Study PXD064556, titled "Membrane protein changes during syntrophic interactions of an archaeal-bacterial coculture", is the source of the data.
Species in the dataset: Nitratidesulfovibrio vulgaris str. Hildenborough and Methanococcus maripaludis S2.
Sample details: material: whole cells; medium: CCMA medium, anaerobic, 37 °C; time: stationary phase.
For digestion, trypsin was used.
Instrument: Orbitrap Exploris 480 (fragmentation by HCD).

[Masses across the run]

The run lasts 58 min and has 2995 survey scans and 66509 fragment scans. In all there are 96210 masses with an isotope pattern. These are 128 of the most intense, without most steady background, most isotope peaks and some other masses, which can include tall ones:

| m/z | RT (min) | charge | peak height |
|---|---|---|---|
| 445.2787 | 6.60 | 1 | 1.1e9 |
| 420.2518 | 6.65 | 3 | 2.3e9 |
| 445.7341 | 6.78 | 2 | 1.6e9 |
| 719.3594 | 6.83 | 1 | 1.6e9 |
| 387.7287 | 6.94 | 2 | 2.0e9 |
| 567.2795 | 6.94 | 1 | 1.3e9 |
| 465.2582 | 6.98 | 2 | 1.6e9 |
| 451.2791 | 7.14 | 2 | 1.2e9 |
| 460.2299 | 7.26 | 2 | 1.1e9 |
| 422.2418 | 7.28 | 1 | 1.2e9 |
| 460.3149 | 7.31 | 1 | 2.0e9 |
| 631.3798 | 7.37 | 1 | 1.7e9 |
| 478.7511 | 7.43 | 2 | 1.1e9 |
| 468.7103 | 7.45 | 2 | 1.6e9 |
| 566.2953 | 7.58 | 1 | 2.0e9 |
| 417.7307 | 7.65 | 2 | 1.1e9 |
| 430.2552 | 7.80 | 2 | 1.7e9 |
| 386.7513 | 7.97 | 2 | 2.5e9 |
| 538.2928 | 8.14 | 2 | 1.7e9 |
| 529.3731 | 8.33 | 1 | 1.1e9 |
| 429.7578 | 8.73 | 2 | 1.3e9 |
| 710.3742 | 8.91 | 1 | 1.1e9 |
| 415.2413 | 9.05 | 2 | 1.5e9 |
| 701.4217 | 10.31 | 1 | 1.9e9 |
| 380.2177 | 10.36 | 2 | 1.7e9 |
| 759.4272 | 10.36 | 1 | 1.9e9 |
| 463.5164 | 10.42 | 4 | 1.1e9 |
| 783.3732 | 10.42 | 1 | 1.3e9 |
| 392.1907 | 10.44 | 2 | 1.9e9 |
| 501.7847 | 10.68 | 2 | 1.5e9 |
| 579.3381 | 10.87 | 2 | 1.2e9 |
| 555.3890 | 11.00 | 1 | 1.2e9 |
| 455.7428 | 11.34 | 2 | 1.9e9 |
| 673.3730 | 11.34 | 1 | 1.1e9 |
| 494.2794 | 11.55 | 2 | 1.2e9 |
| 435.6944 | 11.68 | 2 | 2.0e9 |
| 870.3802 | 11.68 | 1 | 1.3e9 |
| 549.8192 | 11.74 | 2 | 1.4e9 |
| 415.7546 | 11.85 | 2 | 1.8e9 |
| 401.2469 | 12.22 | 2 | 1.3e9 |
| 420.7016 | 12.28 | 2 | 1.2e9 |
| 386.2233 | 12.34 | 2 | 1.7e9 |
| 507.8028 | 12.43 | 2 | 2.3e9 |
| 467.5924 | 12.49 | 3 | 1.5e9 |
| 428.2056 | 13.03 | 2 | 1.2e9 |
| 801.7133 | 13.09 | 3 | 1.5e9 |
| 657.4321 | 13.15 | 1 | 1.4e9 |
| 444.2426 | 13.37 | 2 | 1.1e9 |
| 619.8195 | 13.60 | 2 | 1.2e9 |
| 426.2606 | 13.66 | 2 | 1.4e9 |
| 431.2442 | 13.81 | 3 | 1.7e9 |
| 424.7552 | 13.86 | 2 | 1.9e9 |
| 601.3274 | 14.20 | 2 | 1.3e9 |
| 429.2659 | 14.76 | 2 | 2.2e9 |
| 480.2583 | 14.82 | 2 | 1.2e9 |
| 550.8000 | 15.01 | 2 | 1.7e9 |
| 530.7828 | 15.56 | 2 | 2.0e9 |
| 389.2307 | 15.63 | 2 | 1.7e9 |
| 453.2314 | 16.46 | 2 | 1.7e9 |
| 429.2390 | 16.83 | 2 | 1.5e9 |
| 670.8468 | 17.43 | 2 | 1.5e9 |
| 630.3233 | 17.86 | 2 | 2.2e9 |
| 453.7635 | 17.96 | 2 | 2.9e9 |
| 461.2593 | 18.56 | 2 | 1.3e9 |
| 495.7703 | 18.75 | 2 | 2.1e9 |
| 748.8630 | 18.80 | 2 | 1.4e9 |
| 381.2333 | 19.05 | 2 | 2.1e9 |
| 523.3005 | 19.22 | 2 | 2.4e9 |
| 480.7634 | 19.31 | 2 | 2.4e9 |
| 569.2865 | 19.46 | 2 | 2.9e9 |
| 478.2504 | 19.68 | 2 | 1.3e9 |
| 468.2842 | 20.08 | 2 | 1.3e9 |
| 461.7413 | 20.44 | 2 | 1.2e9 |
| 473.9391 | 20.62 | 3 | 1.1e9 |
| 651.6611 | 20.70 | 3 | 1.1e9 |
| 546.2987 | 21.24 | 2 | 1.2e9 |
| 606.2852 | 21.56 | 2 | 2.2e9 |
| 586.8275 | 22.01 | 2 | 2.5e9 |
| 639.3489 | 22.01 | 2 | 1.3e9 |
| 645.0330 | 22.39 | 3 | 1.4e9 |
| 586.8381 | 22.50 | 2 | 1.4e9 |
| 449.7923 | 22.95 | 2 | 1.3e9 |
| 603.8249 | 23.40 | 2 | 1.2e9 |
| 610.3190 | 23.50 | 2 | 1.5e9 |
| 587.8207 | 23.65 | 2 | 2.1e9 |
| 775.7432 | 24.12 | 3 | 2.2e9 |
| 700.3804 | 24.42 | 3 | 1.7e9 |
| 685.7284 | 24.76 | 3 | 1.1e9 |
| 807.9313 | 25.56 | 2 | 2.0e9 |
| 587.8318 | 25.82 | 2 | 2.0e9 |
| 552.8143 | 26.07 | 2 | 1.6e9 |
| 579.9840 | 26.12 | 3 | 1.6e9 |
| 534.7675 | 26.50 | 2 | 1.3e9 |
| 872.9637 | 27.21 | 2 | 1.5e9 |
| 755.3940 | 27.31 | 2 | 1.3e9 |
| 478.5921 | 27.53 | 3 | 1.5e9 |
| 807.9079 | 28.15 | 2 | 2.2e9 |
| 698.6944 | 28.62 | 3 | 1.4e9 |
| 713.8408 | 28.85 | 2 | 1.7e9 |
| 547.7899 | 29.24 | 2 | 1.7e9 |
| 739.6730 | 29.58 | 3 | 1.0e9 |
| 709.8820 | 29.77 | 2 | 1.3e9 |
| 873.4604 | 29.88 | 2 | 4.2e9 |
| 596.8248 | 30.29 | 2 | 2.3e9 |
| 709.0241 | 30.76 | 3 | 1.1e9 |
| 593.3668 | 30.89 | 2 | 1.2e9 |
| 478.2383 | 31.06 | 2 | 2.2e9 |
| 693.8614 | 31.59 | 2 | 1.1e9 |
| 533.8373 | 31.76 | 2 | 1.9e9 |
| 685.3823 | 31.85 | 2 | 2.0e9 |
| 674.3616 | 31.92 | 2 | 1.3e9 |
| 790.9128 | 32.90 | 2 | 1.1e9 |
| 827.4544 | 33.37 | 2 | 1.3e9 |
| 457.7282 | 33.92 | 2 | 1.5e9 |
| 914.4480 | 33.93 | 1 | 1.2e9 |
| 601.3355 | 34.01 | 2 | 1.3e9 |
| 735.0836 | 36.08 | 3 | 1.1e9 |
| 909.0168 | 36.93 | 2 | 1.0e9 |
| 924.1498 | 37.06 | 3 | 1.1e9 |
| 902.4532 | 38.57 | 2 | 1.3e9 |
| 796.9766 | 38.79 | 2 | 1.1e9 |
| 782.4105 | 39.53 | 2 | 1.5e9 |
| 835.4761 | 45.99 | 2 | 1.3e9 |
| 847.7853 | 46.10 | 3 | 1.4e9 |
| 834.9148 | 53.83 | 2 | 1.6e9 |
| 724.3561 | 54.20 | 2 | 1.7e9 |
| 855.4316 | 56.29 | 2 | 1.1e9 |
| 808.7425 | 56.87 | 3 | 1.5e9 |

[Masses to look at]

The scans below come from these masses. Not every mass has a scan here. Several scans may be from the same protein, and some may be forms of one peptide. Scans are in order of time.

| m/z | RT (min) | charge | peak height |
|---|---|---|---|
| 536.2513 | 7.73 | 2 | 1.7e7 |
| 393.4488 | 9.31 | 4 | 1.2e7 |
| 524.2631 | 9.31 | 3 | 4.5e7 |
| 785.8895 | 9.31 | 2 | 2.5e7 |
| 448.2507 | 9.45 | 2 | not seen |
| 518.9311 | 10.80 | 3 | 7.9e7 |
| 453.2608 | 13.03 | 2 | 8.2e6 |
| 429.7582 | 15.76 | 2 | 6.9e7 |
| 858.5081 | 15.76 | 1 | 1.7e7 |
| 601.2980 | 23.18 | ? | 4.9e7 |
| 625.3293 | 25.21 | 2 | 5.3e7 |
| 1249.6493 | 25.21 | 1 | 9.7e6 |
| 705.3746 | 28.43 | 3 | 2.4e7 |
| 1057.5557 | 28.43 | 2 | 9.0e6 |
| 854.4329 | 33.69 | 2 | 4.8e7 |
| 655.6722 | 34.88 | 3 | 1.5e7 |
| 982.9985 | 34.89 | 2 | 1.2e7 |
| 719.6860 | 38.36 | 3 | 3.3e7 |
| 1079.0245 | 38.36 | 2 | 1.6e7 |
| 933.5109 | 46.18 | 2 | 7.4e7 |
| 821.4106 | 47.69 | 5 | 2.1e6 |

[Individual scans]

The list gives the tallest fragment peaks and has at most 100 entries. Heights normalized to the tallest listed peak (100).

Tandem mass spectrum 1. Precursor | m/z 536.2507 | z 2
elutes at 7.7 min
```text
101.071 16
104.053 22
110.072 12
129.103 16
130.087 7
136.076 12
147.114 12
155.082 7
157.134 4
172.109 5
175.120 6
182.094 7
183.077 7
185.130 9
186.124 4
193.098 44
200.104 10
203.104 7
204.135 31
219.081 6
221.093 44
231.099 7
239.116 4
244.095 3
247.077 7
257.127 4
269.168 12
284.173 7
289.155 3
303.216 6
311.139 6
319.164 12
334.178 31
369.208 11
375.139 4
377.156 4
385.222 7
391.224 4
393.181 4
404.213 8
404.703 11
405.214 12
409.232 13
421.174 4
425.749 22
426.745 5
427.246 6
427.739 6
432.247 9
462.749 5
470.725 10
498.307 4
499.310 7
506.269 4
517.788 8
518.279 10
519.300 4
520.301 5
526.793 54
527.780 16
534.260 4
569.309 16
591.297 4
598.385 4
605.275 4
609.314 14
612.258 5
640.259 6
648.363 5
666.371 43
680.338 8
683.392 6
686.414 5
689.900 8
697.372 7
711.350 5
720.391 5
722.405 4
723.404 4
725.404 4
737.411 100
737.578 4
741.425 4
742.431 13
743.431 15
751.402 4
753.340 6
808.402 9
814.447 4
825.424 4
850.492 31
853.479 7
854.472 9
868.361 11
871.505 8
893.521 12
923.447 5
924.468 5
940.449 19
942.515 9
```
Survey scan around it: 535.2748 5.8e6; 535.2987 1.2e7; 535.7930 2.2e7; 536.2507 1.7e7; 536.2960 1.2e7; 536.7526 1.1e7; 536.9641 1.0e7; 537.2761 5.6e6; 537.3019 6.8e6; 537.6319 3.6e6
Putative peptide: MDQQHLDGK, secure, 99%
Interpreted peaks:
* 101.071 = immonium Q
* 104.053 = immonium M
* 110.072 = immonium H
* 129.103 = y1-H2O
* 130.087 = y1-NH3
* 147.114 = y1
* 186.124 = y2-H2O
* 204.135 = y2
* 219.081 = a2
* 247.077 = b2
* 319.164 = y3
* 375.139 = b3
* 404.213 = y7-H2O^2
* 404.703 = y7-NH3^2
* 432.247 = y4
* 470.725 = y8^2
* 569.309 = y5
* 612.258 = a5
* 640.259 = b5
* 680.338 = y6-NH3
* 697.372 = y6
* 753.340 = b6
* 808.402 = y7-NH3
* 825.424 = y7
* 868.361 = b7
* 940.449 = y8
Another precursor seems to contribute: GYIAEPHRK [z=2] - b2 221.093, y2 303.216, b3 334.178, b4 405.214, b5 534.260, y5 666.371, y6 737.411, y7 850.492

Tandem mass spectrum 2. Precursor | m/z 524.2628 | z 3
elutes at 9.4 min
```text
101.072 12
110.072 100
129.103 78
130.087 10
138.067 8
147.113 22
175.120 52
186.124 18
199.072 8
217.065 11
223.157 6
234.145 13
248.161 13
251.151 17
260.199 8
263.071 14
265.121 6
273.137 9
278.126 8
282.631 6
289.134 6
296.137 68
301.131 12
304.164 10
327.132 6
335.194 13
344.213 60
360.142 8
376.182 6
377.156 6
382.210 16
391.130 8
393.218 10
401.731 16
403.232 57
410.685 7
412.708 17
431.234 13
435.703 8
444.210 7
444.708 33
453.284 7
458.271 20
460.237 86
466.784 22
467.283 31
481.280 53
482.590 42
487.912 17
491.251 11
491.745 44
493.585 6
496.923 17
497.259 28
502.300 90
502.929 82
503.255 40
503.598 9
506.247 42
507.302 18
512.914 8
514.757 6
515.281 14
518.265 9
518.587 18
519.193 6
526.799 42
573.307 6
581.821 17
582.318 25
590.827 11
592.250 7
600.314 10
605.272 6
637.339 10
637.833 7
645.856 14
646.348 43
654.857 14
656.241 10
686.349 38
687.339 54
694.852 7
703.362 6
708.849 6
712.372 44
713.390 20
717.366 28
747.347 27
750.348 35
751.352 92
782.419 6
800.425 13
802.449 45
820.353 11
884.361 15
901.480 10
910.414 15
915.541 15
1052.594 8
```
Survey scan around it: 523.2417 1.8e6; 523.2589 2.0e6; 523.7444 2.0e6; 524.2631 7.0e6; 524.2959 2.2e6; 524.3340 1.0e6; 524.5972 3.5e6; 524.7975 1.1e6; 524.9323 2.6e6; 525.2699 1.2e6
Putative peptide: M(+15.99)DQQHLDGKVVER, secure, 99%
Interpreted peaks:
* 101.072 = immonium Q
* 110.072 = immonium H
* 175.120 = y1
* 199.072 = b2-CH4SO
* 263.071 = b2
* 304.164 = y2
* 327.132 = b3-CH4SO
* 344.213 = y6^2
* 391.130 = b3
* 393.218 = y7-NH3^2
* 401.731 = y7^2
* 403.232 = y3
* 458.271 = y8^2
* 502.300 = y4
* 502.929 = parent-CH4SO^3
* 518.265 = parent-H2O^3
* 518.587 = parent-NH3^3
* 519.193 = b4
* 526.799 = y9^2
* 581.821 = y10-H2O^2
* 582.318 = y10-NH3^2
* 590.827 = y10^2
* 592.250 = b5-CH4SO
* 645.856 = y11-H2O^2
* 646.348 = y11-NH3^2
* 654.857 = y11^2
* 656.241 = b5
* 703.362 = y12-H2O^2
* 712.372 = y12^2
* 802.449 = y7
* 884.361 = b7
* 915.541 = y8
* 1052.594 = y9

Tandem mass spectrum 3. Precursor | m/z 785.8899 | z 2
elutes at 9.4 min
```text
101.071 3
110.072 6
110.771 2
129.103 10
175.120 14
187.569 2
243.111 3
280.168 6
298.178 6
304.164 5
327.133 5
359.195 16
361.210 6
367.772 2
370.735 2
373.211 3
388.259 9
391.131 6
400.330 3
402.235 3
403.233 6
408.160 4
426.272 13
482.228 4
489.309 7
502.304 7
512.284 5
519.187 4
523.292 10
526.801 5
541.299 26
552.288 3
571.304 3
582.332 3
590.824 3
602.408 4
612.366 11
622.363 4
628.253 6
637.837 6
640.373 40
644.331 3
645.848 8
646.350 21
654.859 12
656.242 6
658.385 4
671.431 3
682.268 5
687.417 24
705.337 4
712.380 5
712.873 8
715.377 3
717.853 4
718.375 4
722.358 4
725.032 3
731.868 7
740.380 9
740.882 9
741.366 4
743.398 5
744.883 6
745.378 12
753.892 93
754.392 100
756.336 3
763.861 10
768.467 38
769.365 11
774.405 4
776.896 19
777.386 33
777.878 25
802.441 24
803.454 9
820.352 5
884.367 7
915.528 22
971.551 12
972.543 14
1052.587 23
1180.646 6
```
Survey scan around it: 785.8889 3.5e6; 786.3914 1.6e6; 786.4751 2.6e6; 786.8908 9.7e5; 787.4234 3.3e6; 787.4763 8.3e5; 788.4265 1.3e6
Same neutral mass as scan 2, at another charge and at about the same time. Shared peaks include scan 2's y4, y7, y8, y9, y9^2, y10^2, y11^2 and y12^2.
Putative peptide: M(+15.99)DQQHLDGKVVER, secure, 99%
Interpreted peaks:
* 101.071 = immonium Q
* 110.072 = immonium H
* 175.120 = y1
* 304.164 = y2
* 327.133 = b3-CH4SO
* 391.131 = b3
* 403.233 = y3
* 502.304 = y4
* 519.187 = b4
* 526.801 = y9^2
* 590.824 = y10^2
* 628.253 = a5
* 645.848 = y11-H2O^2
* 646.350 = y11-NH3^2
* 654.859 = y11^2
* 656.242 = b5
* 687.417 = y6
* 705.337 = b6-CH4SO
* 712.380 = y12^2
* 753.892 = parent-CH4SO^2
* 754.392 = parent-CH4SO^2 iso1
* 776.896 = parent-H2O^2
* 777.386 = parent-NH3^2
* 802.441 = y7
* 884.367 = b7
* 915.528 = y8
* 1052.587 = y9
* 1180.646 = y10

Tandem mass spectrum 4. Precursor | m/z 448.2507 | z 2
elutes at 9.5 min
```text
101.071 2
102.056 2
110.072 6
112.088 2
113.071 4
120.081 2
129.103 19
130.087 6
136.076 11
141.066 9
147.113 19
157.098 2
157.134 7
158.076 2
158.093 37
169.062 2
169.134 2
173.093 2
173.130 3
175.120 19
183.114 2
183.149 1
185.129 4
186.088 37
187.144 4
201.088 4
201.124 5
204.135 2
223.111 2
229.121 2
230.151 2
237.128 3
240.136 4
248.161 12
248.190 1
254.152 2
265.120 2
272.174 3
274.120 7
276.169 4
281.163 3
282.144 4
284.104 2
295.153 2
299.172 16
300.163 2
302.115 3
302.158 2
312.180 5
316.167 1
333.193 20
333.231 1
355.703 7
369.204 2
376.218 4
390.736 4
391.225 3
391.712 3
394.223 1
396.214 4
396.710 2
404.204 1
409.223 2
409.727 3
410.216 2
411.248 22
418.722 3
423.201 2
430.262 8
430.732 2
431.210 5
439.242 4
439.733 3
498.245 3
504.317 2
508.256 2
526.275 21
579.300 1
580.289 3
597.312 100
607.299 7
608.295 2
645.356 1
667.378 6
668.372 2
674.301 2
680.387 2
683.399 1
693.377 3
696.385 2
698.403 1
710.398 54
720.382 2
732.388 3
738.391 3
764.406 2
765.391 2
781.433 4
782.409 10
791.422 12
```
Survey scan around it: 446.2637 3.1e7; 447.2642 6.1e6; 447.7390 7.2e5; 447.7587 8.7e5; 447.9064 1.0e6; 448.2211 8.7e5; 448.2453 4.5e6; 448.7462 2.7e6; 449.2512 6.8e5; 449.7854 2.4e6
Putative peptide: no confident match
Part of the spectrum fits: NAIADVHR [z=2] - y1 175.120, b2 186.088, b3 299.172, y2 312.180, y3 411.248, y4 526.275, y5 597.312, y6 710.398, y7 781.433

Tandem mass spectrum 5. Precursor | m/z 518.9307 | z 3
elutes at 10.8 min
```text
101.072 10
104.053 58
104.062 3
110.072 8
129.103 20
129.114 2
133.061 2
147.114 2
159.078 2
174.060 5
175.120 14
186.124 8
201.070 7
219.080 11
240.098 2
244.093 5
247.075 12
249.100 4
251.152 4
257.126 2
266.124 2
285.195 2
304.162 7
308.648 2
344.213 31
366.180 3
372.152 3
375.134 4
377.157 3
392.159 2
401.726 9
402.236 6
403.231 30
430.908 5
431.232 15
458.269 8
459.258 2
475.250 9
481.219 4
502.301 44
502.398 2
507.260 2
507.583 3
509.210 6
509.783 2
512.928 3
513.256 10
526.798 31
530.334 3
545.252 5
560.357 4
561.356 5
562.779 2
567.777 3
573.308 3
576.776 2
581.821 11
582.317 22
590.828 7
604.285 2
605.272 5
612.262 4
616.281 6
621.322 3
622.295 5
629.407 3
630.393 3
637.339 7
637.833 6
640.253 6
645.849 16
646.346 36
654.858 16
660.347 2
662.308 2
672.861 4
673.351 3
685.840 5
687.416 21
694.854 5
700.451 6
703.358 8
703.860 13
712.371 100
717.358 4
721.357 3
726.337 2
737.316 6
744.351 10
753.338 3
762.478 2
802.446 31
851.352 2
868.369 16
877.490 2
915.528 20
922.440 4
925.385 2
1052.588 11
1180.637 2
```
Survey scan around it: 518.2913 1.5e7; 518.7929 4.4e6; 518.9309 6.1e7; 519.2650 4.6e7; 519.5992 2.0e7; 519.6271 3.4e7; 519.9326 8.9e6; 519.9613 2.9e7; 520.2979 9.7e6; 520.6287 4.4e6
Compared with scan 3, this peptide measures about 15.99 Da lighter. The peaks in common include that scan's y7, y8, y9, y9^2, y10, y10^2, y11^2 and y12^2. Moved by the same mass: that scan's b3 to 375.134, b5 to 640.253, b7 to 868.369.
Putative peptide: MDQQHLDGKVVER, secure, 99%
Interpreted peaks:
* 101.072 = immonium Q
* 104.053 = immonium M
* 110.072 = immonium H
* 129.114 = immonium R
* 175.120 = y1
* 186.124 = int GK
* 219.080 = a2
* 244.093 = int DQ
* 247.075 = b2
* 251.152 = int HL
* 257.126 = int QQ
* 266.124 = int QH
* 285.195 = int GKV
* 304.162 = y2
* 344.213 = y6^2
* 366.180 = int HLD
* 372.152 = int DQQ
* 375.134 = b3
* 401.726 = y7^2
* 403.231 = y3
* 458.269 = y8^2
* 475.250 = y12^3
* 502.301 = y4
* 509.210 = int DQQH
* 512.928 = parent-H2O^3
* 513.256 = parent-NH3^3
* 526.798 = y9^2
* 567.777 = b10-H2O^2
* 576.776 = b10^2
* 581.821 = y10-H2O^2
* 582.317 = y10-NH3^2
* 590.828 = y10^2
* 612.262 = a5
* 630.393 = y5
* 640.253 = b5
* 645.849 = y11-H2O^2
* 646.346 = y11-NH3^2
* 654.858 = y11^2
* 687.416 = y6
* 703.358 = y12-H2O^2
* 703.860 = y12-NH3^2
* 712.371 = y12^2
* 753.338 = b6
* 802.446 = y7
* 868.369 = b7
* 915.528 = y8
* 925.385 = b8
* 1052.588 = y9
* 1180.637 = y10
Another precursor seems to contribute: RMAEGAQLAVKPSAK [z=3] - y1 147.114, y4 402.236, y5 530.334, b5 545.252, b7 744.351

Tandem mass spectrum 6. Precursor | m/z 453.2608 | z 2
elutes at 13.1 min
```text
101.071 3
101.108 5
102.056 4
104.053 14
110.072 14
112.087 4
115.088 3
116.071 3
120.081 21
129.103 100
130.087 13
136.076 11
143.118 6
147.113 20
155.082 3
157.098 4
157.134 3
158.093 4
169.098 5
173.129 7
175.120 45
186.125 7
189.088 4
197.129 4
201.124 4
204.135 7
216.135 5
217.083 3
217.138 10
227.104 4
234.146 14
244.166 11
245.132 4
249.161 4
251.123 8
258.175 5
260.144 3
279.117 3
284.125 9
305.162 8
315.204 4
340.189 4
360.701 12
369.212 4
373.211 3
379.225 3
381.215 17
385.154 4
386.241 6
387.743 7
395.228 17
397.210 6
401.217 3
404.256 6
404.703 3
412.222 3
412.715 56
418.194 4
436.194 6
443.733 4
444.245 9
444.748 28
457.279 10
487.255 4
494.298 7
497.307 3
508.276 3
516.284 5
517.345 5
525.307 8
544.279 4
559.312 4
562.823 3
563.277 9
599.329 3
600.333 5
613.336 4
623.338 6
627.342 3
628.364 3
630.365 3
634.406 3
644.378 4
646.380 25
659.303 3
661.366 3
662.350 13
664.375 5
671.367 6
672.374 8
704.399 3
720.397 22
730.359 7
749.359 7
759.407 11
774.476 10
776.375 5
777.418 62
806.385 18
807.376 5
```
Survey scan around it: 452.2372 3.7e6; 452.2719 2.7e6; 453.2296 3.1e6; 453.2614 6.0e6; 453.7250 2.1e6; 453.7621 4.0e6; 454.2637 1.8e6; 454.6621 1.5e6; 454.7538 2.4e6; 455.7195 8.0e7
Putative peptide: MKEISLGK, secure, 99%
Interpreted peaks:
* 101.108 = immonium K
* 102.056 = immonium E
* 104.053 = immonium M
* 129.103 = y1-H2O
* 130.087 = y1-NH3
* 147.113 = y1
* 186.125 = y2-H2O
* 204.135 = y2
* 260.144 = b2
* 379.225 = y7-NH3^2
* 386.241 = y4-H2O
* 387.743 = y7^2
* 404.256 = y4
* 444.748 = parent-NH3^2
* 628.364 = y6-H2O
* 646.380 = y6
* 759.407 = b7
* 774.476 = y7

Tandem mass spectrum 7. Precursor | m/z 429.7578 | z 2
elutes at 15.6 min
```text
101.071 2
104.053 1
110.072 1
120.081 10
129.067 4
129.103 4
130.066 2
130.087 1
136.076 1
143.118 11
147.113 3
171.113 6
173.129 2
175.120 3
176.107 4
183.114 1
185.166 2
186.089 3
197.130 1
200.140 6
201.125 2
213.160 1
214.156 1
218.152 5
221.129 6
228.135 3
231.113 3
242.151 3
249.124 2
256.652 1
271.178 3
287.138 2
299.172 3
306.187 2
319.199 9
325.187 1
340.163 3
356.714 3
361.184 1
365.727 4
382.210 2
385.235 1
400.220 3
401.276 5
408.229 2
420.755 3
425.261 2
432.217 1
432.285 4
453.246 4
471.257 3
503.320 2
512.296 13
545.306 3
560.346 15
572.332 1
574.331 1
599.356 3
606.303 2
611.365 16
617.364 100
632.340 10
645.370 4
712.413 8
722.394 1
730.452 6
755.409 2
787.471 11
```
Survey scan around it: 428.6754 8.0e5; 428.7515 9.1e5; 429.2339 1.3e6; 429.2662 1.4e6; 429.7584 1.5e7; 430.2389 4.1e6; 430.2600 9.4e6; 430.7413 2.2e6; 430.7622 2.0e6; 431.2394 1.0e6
Putative peptide: AGIGGALTAK, secure, 99%
Interpreted peaks:
* 101.071 = a2
* 129.067 = b2
* 129.103 = y1-H2O
* 130.087 = y1-NH3
* 143.118 = int GI-CO
* 147.113 = y1
* 171.113 = int GI
* 186.089 = int GGA
* 200.140 = y2-H2O
* 201.125 = y2-NH3
* 214.156 = a3
* 218.152 = y2
* 228.135 = int GIG
* 242.151 = b3
* 271.178 = a4
* 299.172 = b4
* 319.199 = y3
* 365.727 = y8^2
* 385.235 = y9-H2O^2
* 420.755 = parent-H2O^2
* 432.285 = y4
* 503.320 = y5
* 560.346 = y6
* 599.356 = y7-H2O
* 617.364 = y7
* 712.413 = b9
* 730.452 = y8
* 787.471 = y9

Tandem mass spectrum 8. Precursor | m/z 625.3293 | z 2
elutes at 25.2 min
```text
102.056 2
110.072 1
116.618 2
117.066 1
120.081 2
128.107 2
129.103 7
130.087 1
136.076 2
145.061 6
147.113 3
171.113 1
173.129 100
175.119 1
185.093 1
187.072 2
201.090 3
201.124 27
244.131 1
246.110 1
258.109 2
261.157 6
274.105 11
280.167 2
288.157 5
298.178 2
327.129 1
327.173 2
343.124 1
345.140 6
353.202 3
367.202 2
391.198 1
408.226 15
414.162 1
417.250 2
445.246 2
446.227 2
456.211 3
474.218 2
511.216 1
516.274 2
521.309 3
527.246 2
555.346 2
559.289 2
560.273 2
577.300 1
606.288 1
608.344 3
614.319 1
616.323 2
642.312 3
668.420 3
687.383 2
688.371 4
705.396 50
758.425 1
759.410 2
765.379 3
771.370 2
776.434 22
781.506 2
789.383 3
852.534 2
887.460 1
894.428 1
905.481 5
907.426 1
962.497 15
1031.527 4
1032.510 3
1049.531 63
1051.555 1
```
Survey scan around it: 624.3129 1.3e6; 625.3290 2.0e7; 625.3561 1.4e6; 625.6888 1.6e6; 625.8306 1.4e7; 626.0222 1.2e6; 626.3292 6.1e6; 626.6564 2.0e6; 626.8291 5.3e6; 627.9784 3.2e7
Putative peptide: SISGEAPSIFNK, secure, 99%
Interpreted peaks:
* 102.056 = immonium E
* 117.066 = int SG-CO
* 120.081 = immonium F
* 129.103 = y1-H2O
* 130.087 = y1-NH3
* 145.061 = int SG
* 147.113 = y1
* 173.129 = a2
* 185.093 = int PS
* 187.072 = int GE
* 201.090 = int EA
* 201.124 = b2
* 244.131 = y2-NH3
* 258.109 = int GEA
* 261.157 = y2
* 274.105 = int SGE
* 280.167 = int PSI-H2O
* 288.157 = b3
* 298.178 = int PSI
* 345.140 = int SGEA
* 353.202 = y6^2
* 391.198 = y3-NH3
* 408.226 = y3
* 445.246 = int PSIF
* 446.227 = a5
* 456.211 = b5-H2O
* 474.218 = b5
* 521.309 = y4
* 527.246 = b6-H2O
* 559.289 = int PSIFN
* 608.344 = y5
* 614.319 = a7
* 616.323 = parent-H2O^2
* 642.312 = b7
* 687.383 = y6-H2O
* 688.371 = y6-NH3
* 705.396 = y6
* 758.425 = y7-H2O
* 759.410 = y7-NH3
* 776.434 = y7
* 887.460 = y8-H2O
* 905.481 = y8
* 962.497 = y9
* 1031.527 = y10-H2O
* 1032.510 = y10-NH3
* 1049.531 = y10

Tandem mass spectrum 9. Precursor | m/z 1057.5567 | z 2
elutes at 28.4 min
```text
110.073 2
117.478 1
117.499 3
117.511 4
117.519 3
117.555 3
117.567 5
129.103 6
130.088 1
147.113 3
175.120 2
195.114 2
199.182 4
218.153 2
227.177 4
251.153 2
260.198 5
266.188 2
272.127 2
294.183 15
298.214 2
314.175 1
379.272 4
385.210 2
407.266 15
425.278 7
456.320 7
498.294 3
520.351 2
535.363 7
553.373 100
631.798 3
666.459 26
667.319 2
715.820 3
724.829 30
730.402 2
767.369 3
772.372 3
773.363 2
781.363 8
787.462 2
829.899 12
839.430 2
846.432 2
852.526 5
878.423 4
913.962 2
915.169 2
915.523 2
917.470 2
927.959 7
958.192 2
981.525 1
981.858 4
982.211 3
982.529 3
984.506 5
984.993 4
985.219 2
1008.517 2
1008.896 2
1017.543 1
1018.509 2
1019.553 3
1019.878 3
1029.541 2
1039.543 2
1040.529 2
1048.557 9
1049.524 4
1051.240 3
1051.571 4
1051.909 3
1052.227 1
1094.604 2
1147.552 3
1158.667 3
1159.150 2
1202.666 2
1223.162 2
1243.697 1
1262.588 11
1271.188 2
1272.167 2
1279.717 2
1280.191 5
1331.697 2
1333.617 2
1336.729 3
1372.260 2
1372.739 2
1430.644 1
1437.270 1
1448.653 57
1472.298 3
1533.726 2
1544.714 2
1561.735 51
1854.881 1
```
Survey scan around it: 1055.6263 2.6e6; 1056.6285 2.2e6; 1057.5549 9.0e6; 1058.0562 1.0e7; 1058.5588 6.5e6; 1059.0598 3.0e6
Putative peptide: HIREYFATEDADIPPVLK, secure, 99%
Interpreted peaks:
* 110.073 = immonium H
* 129.103 = y1-H2O
* 130.088 = y1-NH3
* 147.113 = y1
* 195.114 = int PP
* 251.153 = b2
* 260.198 = y2
* 294.183 = int PPV
* 407.266 = int IPPV
* 456.320 = y4
* 553.373 = y5
* 631.798 = b10^2
* 666.459 = y6
* 667.319 = b11^2
* 715.820 = b12-H2O^2
* 724.829 = b12^2
* 772.372 = b13-H2O^2
* 781.363 = b13^2
* 829.899 = b14^2
* 846.432 = b6
* 852.526 = y8
* 878.423 = b15^2
* 917.470 = b7
* 927.959 = b16^2
* 984.506 = b17^2
* 1018.509 = b8
* 1048.557 = parent-H2O^2
* 1147.552 = b9
* 1262.588 = b10
* 1333.617 = b11
* 1430.644 = b12-H2O
* 1448.653 = b12
* 1544.714 = b13-NH3
* 1561.735 = b13

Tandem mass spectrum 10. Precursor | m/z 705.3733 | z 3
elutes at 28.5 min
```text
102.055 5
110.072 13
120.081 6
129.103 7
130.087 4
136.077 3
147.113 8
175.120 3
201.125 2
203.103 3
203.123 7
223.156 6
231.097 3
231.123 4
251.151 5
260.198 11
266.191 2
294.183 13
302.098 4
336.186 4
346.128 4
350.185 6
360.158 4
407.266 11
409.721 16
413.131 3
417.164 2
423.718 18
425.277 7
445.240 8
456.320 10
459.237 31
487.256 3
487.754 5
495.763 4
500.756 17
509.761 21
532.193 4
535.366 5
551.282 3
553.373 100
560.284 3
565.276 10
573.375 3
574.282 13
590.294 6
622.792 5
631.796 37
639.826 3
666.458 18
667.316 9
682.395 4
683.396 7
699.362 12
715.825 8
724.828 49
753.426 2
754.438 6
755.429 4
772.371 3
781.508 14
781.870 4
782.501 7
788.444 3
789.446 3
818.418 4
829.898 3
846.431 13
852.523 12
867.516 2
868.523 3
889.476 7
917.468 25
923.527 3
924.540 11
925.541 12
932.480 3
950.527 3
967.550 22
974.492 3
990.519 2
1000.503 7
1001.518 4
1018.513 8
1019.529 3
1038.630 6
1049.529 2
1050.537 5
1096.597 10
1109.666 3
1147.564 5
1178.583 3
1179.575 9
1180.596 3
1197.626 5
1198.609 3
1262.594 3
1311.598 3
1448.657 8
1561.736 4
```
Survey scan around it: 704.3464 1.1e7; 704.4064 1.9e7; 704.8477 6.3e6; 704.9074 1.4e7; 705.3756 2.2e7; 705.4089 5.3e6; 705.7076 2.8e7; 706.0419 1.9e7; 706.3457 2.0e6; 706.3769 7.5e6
The same neutral mass as scan 9, in a different charge state and at about the same time. Recurring here: scan 9's b13, b14^2, y1, y2, y4, y5, y6 and y8.
Putative peptide: HIREYFATEDADIPPVLK, secure, 99%
Interpreted peaks:
* 102.055 = immonium E
* 110.072 = immonium H
* 120.081 = immonium F
* 129.103 = y1-H2O
* 130.087 = y1-NH3
* 136.077 = immonium Y
* 147.113 = y1
* 203.103 = int TE-CO
* 223.156 = a2
* 231.097 = int TE
* 251.151 = b2
* 260.198 = y2
* 294.183 = int PPV
* 302.098 = int DAD
* 346.128 = int TED
* 350.185 = b5^2
* 407.266 = int IPPV
* 417.164 = int ATED
* 423.718 = b6^2
* 456.320 = y4
* 459.237 = b7^2
* 500.756 = b8-H2O^2
* 509.761 = b8^2
* 553.373 = y5
* 565.276 = b9-H2O^2
* 574.282 = b9^2
* 622.792 = b10-H2O^2
* 631.796 = b10^2
* 666.458 = y6
* 667.316 = b11^2
* 699.362 = b5
* 715.825 = b12-H2O^2
* 724.828 = b12^2
* 772.371 = b13-H2O^2
* 829.898 = b14^2
* 846.431 = b6
* 852.523 = y8
* 889.476 = a7
* 917.468 = b7
* 932.480 = y16^2
* 950.527 = y9-NH3
* 967.550 = y9
* 990.519 = a8
* 1000.503 = b8-H2O
* 1018.513 = b8
* 1096.597 = y10
* 1147.564 = b9
* 1262.594 = b10
* 1448.657 = b12
* 1561.736 = b13

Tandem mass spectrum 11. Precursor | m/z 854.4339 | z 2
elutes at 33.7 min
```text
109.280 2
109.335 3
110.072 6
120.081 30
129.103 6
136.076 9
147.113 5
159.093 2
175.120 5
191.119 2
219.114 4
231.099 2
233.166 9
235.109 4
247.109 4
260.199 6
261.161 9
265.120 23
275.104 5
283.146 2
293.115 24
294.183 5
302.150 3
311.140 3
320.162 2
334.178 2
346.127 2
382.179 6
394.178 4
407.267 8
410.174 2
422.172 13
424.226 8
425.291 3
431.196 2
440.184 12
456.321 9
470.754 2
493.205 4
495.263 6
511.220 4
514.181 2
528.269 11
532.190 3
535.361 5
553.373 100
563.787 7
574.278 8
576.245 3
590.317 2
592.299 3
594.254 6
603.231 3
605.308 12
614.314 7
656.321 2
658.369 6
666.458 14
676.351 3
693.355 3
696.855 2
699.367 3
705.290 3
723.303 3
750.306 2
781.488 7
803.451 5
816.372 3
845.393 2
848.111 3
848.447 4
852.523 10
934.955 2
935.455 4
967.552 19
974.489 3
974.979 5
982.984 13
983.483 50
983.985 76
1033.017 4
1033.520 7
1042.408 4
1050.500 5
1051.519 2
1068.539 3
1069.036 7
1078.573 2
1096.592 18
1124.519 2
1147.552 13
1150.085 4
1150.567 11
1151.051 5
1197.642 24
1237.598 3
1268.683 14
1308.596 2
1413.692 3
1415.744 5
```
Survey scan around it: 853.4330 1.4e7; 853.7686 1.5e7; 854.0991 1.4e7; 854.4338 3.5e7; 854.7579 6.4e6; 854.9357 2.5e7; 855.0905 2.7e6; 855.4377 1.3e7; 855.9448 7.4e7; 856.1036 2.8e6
Compared with scan 10, this peptide measures about 406.24 Da lighter. The peaks in common include that scan's y1, y2, y4, y5, y6, y8, y9 and y10. Moved by the same mass: that scan's b5 to 293.115 (b2 here), b6 to 440.184 (b3 here), b7 to 511.220 (b4 here), b12 to 1042.408 (b9 here).
Putative peptide: EYFATEDADIPPVLK, secure, 99%
Interpreted peaks:
* 120.081 = immonium F
* 129.103 = y1-H2O
* 136.076 = immonium Y
* 147.113 = y1
* 191.119 = int FA-CO
* 219.114 = int FA
* 231.099 = int TE
* 260.199 = y2
* 265.120 = a2
* 275.104 = b2-H2O
* 283.146 = int YF-CO
* 293.115 = b2
* 294.183 = int PPV
* 302.150 = int FAT-H2O
* 311.140 = int YF
* 320.162 = int FAT
* 346.127 = int TED
* 382.179 = int YFA
* 407.267 = int IPPV
* 422.172 = b3-H2O
* 440.184 = b3
* 456.321 = y4
* 493.205 = b4-H2O
* 511.220 = b4
* 553.373 = y5
* 590.317 = y11-H2O^2
* 594.254 = b5-H2O
* 666.458 = y6
* 699.367 = y13-H2O^2
* 723.303 = b6-H2O
* 781.488 = y7
* 852.523 = y8
* 967.552 = y9
* 1042.408 = b9
* 1078.573 = y10-H2O
* 1096.592 = y10
* 1197.642 = y11
* 1268.683 = y12
* 1415.744 = y13

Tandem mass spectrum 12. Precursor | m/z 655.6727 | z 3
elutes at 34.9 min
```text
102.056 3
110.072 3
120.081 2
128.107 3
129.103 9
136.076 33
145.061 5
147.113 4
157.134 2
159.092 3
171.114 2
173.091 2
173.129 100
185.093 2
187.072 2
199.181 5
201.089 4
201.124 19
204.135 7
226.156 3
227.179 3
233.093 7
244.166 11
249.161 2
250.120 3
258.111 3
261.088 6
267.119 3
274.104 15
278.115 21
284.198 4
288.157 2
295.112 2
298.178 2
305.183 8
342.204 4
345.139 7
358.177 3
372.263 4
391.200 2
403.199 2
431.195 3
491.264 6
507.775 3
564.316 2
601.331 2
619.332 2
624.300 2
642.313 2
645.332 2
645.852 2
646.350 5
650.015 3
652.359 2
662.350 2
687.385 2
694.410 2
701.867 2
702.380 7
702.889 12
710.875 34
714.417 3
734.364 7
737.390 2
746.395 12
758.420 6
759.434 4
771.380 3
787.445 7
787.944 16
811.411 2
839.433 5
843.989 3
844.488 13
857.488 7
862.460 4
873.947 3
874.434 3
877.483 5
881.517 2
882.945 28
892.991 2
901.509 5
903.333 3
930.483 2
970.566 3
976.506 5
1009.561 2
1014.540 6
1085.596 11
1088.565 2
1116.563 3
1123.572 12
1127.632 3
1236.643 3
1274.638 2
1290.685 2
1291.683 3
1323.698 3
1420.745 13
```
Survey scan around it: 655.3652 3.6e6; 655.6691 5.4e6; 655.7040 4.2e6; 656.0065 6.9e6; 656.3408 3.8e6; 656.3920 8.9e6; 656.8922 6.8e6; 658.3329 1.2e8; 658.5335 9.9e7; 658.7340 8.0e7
Against scan 8, the neutral mass is about 715.35 Da heavier. Recurring here: scan 8's b2, b3, b7 and y1. Moved by the same mass, divided by the ion's charge: scan 8's y2 to 976.506 (y8 here), y3 to 1123.572 (y9 here), y5 to 1323.698 (y11 here), y6 to 1420.745 (y12 here), y6^2 to 710.875 (y12^2 here).
Putative peptide: SISGEAPSIFNKGWWTGK, secure, 99%
Interpreted peaks:
* 102.056 = immonium E
* 120.081 = immonium F
* 129.103 = y1-H2O
* 145.061 = int SG
* 147.113 = y1
* 159.092 = immonium W
* 173.129 = a2
* 185.093 = int PS
* 187.072 = int GE
* 201.089 = int EA
* 201.124 = b2
* 204.135 = y2
* 258.111 = int GEA
* 274.104 = int SGE
* 288.157 = b3
* 298.178 = int PSI
* 305.183 = y3
* 345.139 = int SGEA
* 491.264 = y4
* 624.300 = b7-H2O
* 642.313 = b7
* 662.350 = y11^2
* 687.385 = int PSIFNK
* 701.867 = y12-H2O^2
* 710.875 = y12^2
* 734.364 = y6
* 737.390 = y13-H2O^2
* 746.395 = y13^2
* 839.433 = y15^2
* 862.460 = y7
* 874.434 = y16-NH3^2
* 882.945 = y16^2
* 930.483 = y17-H2O^2
* 976.506 = y8
* 1123.572 = y9
* 1323.698 = y11
* 1420.745 = y12
Another precursor seems to contribute: YNLGLLYLHYLNDKPK [z=3] - y2 244.166, b2 278.115, y3 372.263, b3 391.200, y5 601.331, y6 714.417, y7 877.483, y8 1014.540, y9 1127.632, y10 1290.685

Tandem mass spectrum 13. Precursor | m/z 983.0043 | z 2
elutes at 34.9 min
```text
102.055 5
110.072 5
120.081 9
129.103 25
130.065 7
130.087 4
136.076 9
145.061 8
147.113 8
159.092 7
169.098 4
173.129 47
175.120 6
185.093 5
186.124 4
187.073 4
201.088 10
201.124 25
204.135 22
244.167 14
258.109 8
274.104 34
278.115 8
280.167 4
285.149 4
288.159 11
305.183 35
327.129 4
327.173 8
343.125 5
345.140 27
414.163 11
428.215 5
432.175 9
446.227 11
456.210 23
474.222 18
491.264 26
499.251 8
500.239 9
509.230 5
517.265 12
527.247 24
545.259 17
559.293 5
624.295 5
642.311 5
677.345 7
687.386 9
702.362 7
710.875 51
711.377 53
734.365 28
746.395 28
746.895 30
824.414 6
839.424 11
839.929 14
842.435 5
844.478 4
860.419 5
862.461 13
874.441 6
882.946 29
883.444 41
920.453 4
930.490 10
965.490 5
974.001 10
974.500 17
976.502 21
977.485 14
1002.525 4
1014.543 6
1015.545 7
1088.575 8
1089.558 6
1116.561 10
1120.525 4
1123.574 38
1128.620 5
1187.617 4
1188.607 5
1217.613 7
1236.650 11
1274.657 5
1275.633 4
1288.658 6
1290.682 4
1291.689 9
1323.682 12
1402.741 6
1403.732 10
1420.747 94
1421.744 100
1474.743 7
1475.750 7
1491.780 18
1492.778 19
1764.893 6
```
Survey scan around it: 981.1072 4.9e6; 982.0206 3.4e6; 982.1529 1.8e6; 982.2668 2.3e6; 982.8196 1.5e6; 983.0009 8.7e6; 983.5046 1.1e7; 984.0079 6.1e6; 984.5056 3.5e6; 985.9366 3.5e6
Same neutral mass as scan 12, at another charge and at about the same time. The peaks in common include that scan's y8, y9, y11, y12, y12^2, y13^2, y15^2 and y16^2.
Putative peptide: SISGEAPSIFNKGWWTGK, secure, 99%
Interpreted peaks:
* 102.055 = immonium E
* 120.081 = immonium F
* 129.103 = y1-H2O
* 130.087 = y1-NH3
* 145.061 = int SG
* 147.113 = y1
* 159.092 = immonium W
* 169.098 = int AP
* 173.129 = a2
* 185.093 = int PS
* 186.124 = y2-H2O
* 187.073 = int GE
* 201.088 = int EA
* 201.124 = b2
* 204.135 = y2
* 258.109 = int GEA
* 274.104 = int SGE
* 288.159 = b3
* 305.183 = y3
* 345.140 = int SGEA
* 446.227 = a5
* 456.210 = b5-H2O
* 474.222 = b5
* 491.264 = y4
* 517.265 = a6
* 527.247 = b6-H2O
* 545.259 = b6
* 559.293 = int PSIFN
* 624.295 = b7-H2O
* 642.311 = b7
* 677.345 = y5
* 687.386 = int PSIFNK
* 702.362 = y12-NH3^2
* 710.875 = y12^2
* 711.377 = y12^2 iso1
* 734.365 = y6
* 746.395 = y13^2
* 746.895 = y13^2 iso1
* 824.414 = b9-H2O
* 839.424 = y15^2
* 839.929 = y15^2 iso1
* 842.435 = b9
* 862.461 = y7
* 882.946 = y16^2
* 883.444 = y16^2 iso1
* 974.001 = parent-H2O^2
* 974.500 = parent-H2O^2 iso1
* 976.502 = y8
* 1123.574 = y9
* 1236.650 = y10
* 1288.658 = b13
* 1323.682 = y11
* 1402.741 = y12-H2O
* 1420.747 = y12
* 1421.744 = y12 iso1
* 1474.743 = b14
* 1475.750 = b14 iso1
* 1491.780 = y13
* 1492.778 = y13 iso1
* 1764.893 = y16

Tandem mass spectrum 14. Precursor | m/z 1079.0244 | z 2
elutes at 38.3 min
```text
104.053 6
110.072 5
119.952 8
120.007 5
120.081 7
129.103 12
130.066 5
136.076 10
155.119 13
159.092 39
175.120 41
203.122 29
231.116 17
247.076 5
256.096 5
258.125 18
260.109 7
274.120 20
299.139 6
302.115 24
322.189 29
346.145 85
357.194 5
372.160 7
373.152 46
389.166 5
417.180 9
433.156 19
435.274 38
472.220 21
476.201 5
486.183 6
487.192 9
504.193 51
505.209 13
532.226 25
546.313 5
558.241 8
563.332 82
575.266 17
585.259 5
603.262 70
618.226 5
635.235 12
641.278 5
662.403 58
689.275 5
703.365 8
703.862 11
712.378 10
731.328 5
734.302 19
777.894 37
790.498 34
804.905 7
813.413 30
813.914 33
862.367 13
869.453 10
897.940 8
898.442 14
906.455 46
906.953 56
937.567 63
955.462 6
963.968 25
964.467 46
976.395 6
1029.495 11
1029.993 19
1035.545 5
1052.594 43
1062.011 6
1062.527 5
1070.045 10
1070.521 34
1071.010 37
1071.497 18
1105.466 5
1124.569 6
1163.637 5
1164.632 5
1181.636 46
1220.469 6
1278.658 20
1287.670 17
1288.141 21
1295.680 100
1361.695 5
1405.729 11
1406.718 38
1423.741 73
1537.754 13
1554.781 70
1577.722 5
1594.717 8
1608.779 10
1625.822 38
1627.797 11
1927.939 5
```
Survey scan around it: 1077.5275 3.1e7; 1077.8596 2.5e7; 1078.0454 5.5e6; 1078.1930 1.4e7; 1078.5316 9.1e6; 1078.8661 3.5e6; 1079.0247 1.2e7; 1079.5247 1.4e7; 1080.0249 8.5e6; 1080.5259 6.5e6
Putative peptide: VMDWAMQNEDFKVQLFR, secure, 99%
Interpreted peaks:
* 104.053 = immonium M
* 120.081 = immonium F
* 159.092 = immonium W
* 175.120 = y1
* 203.122 = a2
* 231.116 = b2
* 247.076 = int MD
* 258.125 = int WA
* 260.109 = int MQ
* 274.120 = int DW-CO
* 302.115 = int DW
* 322.189 = y2
* 346.145 = b3
* 373.152 = int DWA
* 389.166 = int WAM
* 433.156 = int MDW
* 435.274 = y3
* 504.193 = int MDWA
* 532.226 = b4
* 563.332 = y4
* 575.266 = a5
* 603.262 = b5
* 662.403 = y5
* 703.365 = y11-H2O^2
* 703.862 = y11-NH3^2
* 712.378 = y11^2
* 734.302 = b6
* 777.894 = y12^2
* 790.498 = y6
* 804.905 = y13-NH3^2
* 813.413 = y13^2
* 813.914 = y13^2 iso1
* 862.367 = b7
* 897.940 = y14-NH3^2
* 898.442 = y14-NH3^2 iso1
* 906.455 = y14^2
* 906.953 = y14^2 iso1
* 937.567 = y7
* 955.462 = y15-NH3^2
* 963.968 = y15^2
* 964.467 = y15^2 iso1
* 1029.495 = y16^2
* 1029.993 = y16^2 iso1
* 1052.594 = y8
* 1163.637 = y9-H2O
* 1164.632 = y9-H2O iso1
* 1181.636 = y9
* 1220.469 = b10
* 1278.658 = y10-NH3
* 1295.680 = y10
* 1405.729 = y11-H2O
* 1406.718 = y11-NH3
* 1423.741 = y11
* 1537.754 = y12-NH3
* 1554.781 = y12
* 1594.717 = b13
* 1608.779 = y13-NH3
* 1625.822 = y13

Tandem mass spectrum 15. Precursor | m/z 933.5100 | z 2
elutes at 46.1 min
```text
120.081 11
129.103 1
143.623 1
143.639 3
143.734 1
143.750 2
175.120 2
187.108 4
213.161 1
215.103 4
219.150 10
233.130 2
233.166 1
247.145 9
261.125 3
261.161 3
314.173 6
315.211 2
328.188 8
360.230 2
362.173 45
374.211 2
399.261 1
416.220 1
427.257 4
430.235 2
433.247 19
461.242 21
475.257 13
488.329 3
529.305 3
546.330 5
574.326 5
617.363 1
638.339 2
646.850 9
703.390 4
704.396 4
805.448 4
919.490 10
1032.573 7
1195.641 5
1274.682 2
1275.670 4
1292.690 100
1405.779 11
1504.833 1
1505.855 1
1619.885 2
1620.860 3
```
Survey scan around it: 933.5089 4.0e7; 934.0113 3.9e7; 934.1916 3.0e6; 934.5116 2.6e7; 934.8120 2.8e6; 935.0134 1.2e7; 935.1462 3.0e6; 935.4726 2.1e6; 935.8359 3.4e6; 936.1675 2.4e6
Putative peptide: FVDVLPYLNTSESLLR, secure, 99%
Interpreted peaks:
* 120.081 = immonium F
* 175.120 = y1
* 187.108 = int VD-CO
* 213.161 = int VL
* 215.103 = int VD
* 219.150 = a2
* 233.130 = int PY-CO
* 247.145 = b2
* 261.125 = int PY
* 314.173 = int VDV
* 328.188 = int DVL
* 362.173 = b3
* 374.211 = int LPY
* 427.257 = int VDVL
* 433.247 = a4
* 461.242 = b4
* 546.330 = a5
* 574.326 = b5
* 617.363 = y5
* 638.339 = y11-NH3^2
* 646.850 = y11^2
* 703.390 = y12^2
* 704.396 = y6
* 805.448 = y7
* 919.490 = y8
* 1032.573 = y9
* 1195.641 = y10
* 1274.682 = y11-H2O
* 1275.670 = y11-NH3
* 1292.690 = y11
* 1405.779 = y12
* 1504.833 = y13
* 1619.885 = y14

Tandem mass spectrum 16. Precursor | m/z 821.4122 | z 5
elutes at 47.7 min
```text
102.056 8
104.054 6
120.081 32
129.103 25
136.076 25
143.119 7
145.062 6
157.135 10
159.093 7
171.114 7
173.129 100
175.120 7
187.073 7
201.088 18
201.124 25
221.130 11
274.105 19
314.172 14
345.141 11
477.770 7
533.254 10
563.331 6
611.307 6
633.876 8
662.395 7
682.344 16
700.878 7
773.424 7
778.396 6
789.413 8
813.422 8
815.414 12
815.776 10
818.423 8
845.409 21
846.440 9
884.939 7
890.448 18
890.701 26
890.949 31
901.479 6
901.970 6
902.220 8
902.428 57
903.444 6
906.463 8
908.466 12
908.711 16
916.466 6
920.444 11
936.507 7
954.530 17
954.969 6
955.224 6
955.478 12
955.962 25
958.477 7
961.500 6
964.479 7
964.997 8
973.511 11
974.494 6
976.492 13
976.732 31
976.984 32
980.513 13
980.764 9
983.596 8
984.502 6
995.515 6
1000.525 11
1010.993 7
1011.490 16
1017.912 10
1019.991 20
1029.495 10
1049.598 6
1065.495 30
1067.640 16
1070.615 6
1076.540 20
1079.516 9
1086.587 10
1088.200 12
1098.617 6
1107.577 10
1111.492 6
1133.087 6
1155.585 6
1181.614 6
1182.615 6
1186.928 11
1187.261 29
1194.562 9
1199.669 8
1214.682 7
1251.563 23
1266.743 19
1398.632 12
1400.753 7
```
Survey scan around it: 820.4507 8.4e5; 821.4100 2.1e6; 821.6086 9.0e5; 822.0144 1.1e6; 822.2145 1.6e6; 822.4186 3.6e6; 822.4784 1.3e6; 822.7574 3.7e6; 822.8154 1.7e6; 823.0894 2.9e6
Relative to scan 14, this peptide measures about 1945.99 Da heavier. The peaks in common include scan 14's y1, y4, y5, y9, y13^2, y14^2 and y16^2.
Putative peptide: SISGEAPSIFNKGWWTGKVMDWAMQNEDFKVQLFR, favoured, 70%
Interpreted peaks:
* 102.056 = immonium E
* 104.054 = immonium M
* 120.081 = immonium F
* 159.093 = immonium W
* 173.129 = a2
* 175.120 = y1
* 201.124 = b2
* 563.331 = y4
* 662.395 = y5
* 813.422 = y13^2
* 906.463 = y14^2
* 954.969 = y15-H2O^2
* 955.478 = y15-H2O^2 iso1
* 964.997 = b18-H2O^2
* 1029.495 = y16^2
* 1181.614 = y9
* 1182.615 = y9 iso1
* 1186.928 = y29^3
* 1187.261 = y29^3 iso1

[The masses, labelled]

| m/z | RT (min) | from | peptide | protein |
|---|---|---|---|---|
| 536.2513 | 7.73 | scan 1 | MDQQHLDGK | putA |
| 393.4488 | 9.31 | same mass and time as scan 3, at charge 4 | M(+15.99)DQQHLDGKVVER | putA |
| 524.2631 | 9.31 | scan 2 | M(+15.99)DQQHLDGKVVER | putA |
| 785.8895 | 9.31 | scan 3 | M(+15.99)DQQHLDGKVVER | putA |
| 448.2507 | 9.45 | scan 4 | no label | - |
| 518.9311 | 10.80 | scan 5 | MDQQHLDGKVVER | putA |
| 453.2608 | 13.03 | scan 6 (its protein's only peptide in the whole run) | MKEISLGK | Glycerol uptake facilitator protein (Q726H5) (rests on one peptide) |
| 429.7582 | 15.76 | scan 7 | AGIGGALTAK | putA |
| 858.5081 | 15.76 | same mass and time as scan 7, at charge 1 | AGIGGALTAK | putA |
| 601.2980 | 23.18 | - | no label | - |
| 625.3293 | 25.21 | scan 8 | SISGEAPSIFNK | putA |
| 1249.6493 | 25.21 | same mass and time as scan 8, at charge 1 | SISGEAPSIFNK | putA |
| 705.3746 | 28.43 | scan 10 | HIREYFATEDADIPPVLK | putA |
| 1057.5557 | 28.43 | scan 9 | HIREYFATEDADIPPVLK | putA |
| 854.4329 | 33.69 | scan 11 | EYFATEDADIPPVLK | putA |
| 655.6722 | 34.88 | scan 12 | SISGEAPSIFNKGWWTGK | putA |
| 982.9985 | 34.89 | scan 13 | SISGEAPSIFNKGWWTGK | putA |
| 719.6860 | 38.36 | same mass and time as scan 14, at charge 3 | VMDWAMQNEDFKVQLFR | putA |
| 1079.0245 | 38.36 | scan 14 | VMDWAMQNEDFKVQLFR | putA |
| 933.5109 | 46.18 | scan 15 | FVDVLPYLNTSESLLR | putA |
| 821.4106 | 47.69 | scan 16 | SISGEAPSIFNKGWWTGKVMDWAMQNEDFKVQLFR (uncertain) | putA, if the peptide is right |

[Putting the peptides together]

- Scans 1, 2, 3, 5, 7, 8, 9, 10, 11, 12, 13, 14 and 15: 9 peptides of L-glutamate gamma-semialdehyde dehydrogenase (putA, Q725V6, Nitratidesulfovibrio vulgaris). These scans cover residues 1-13, 20-88 and 94-103 of its 1006 residues. Scan 16 may belong here too.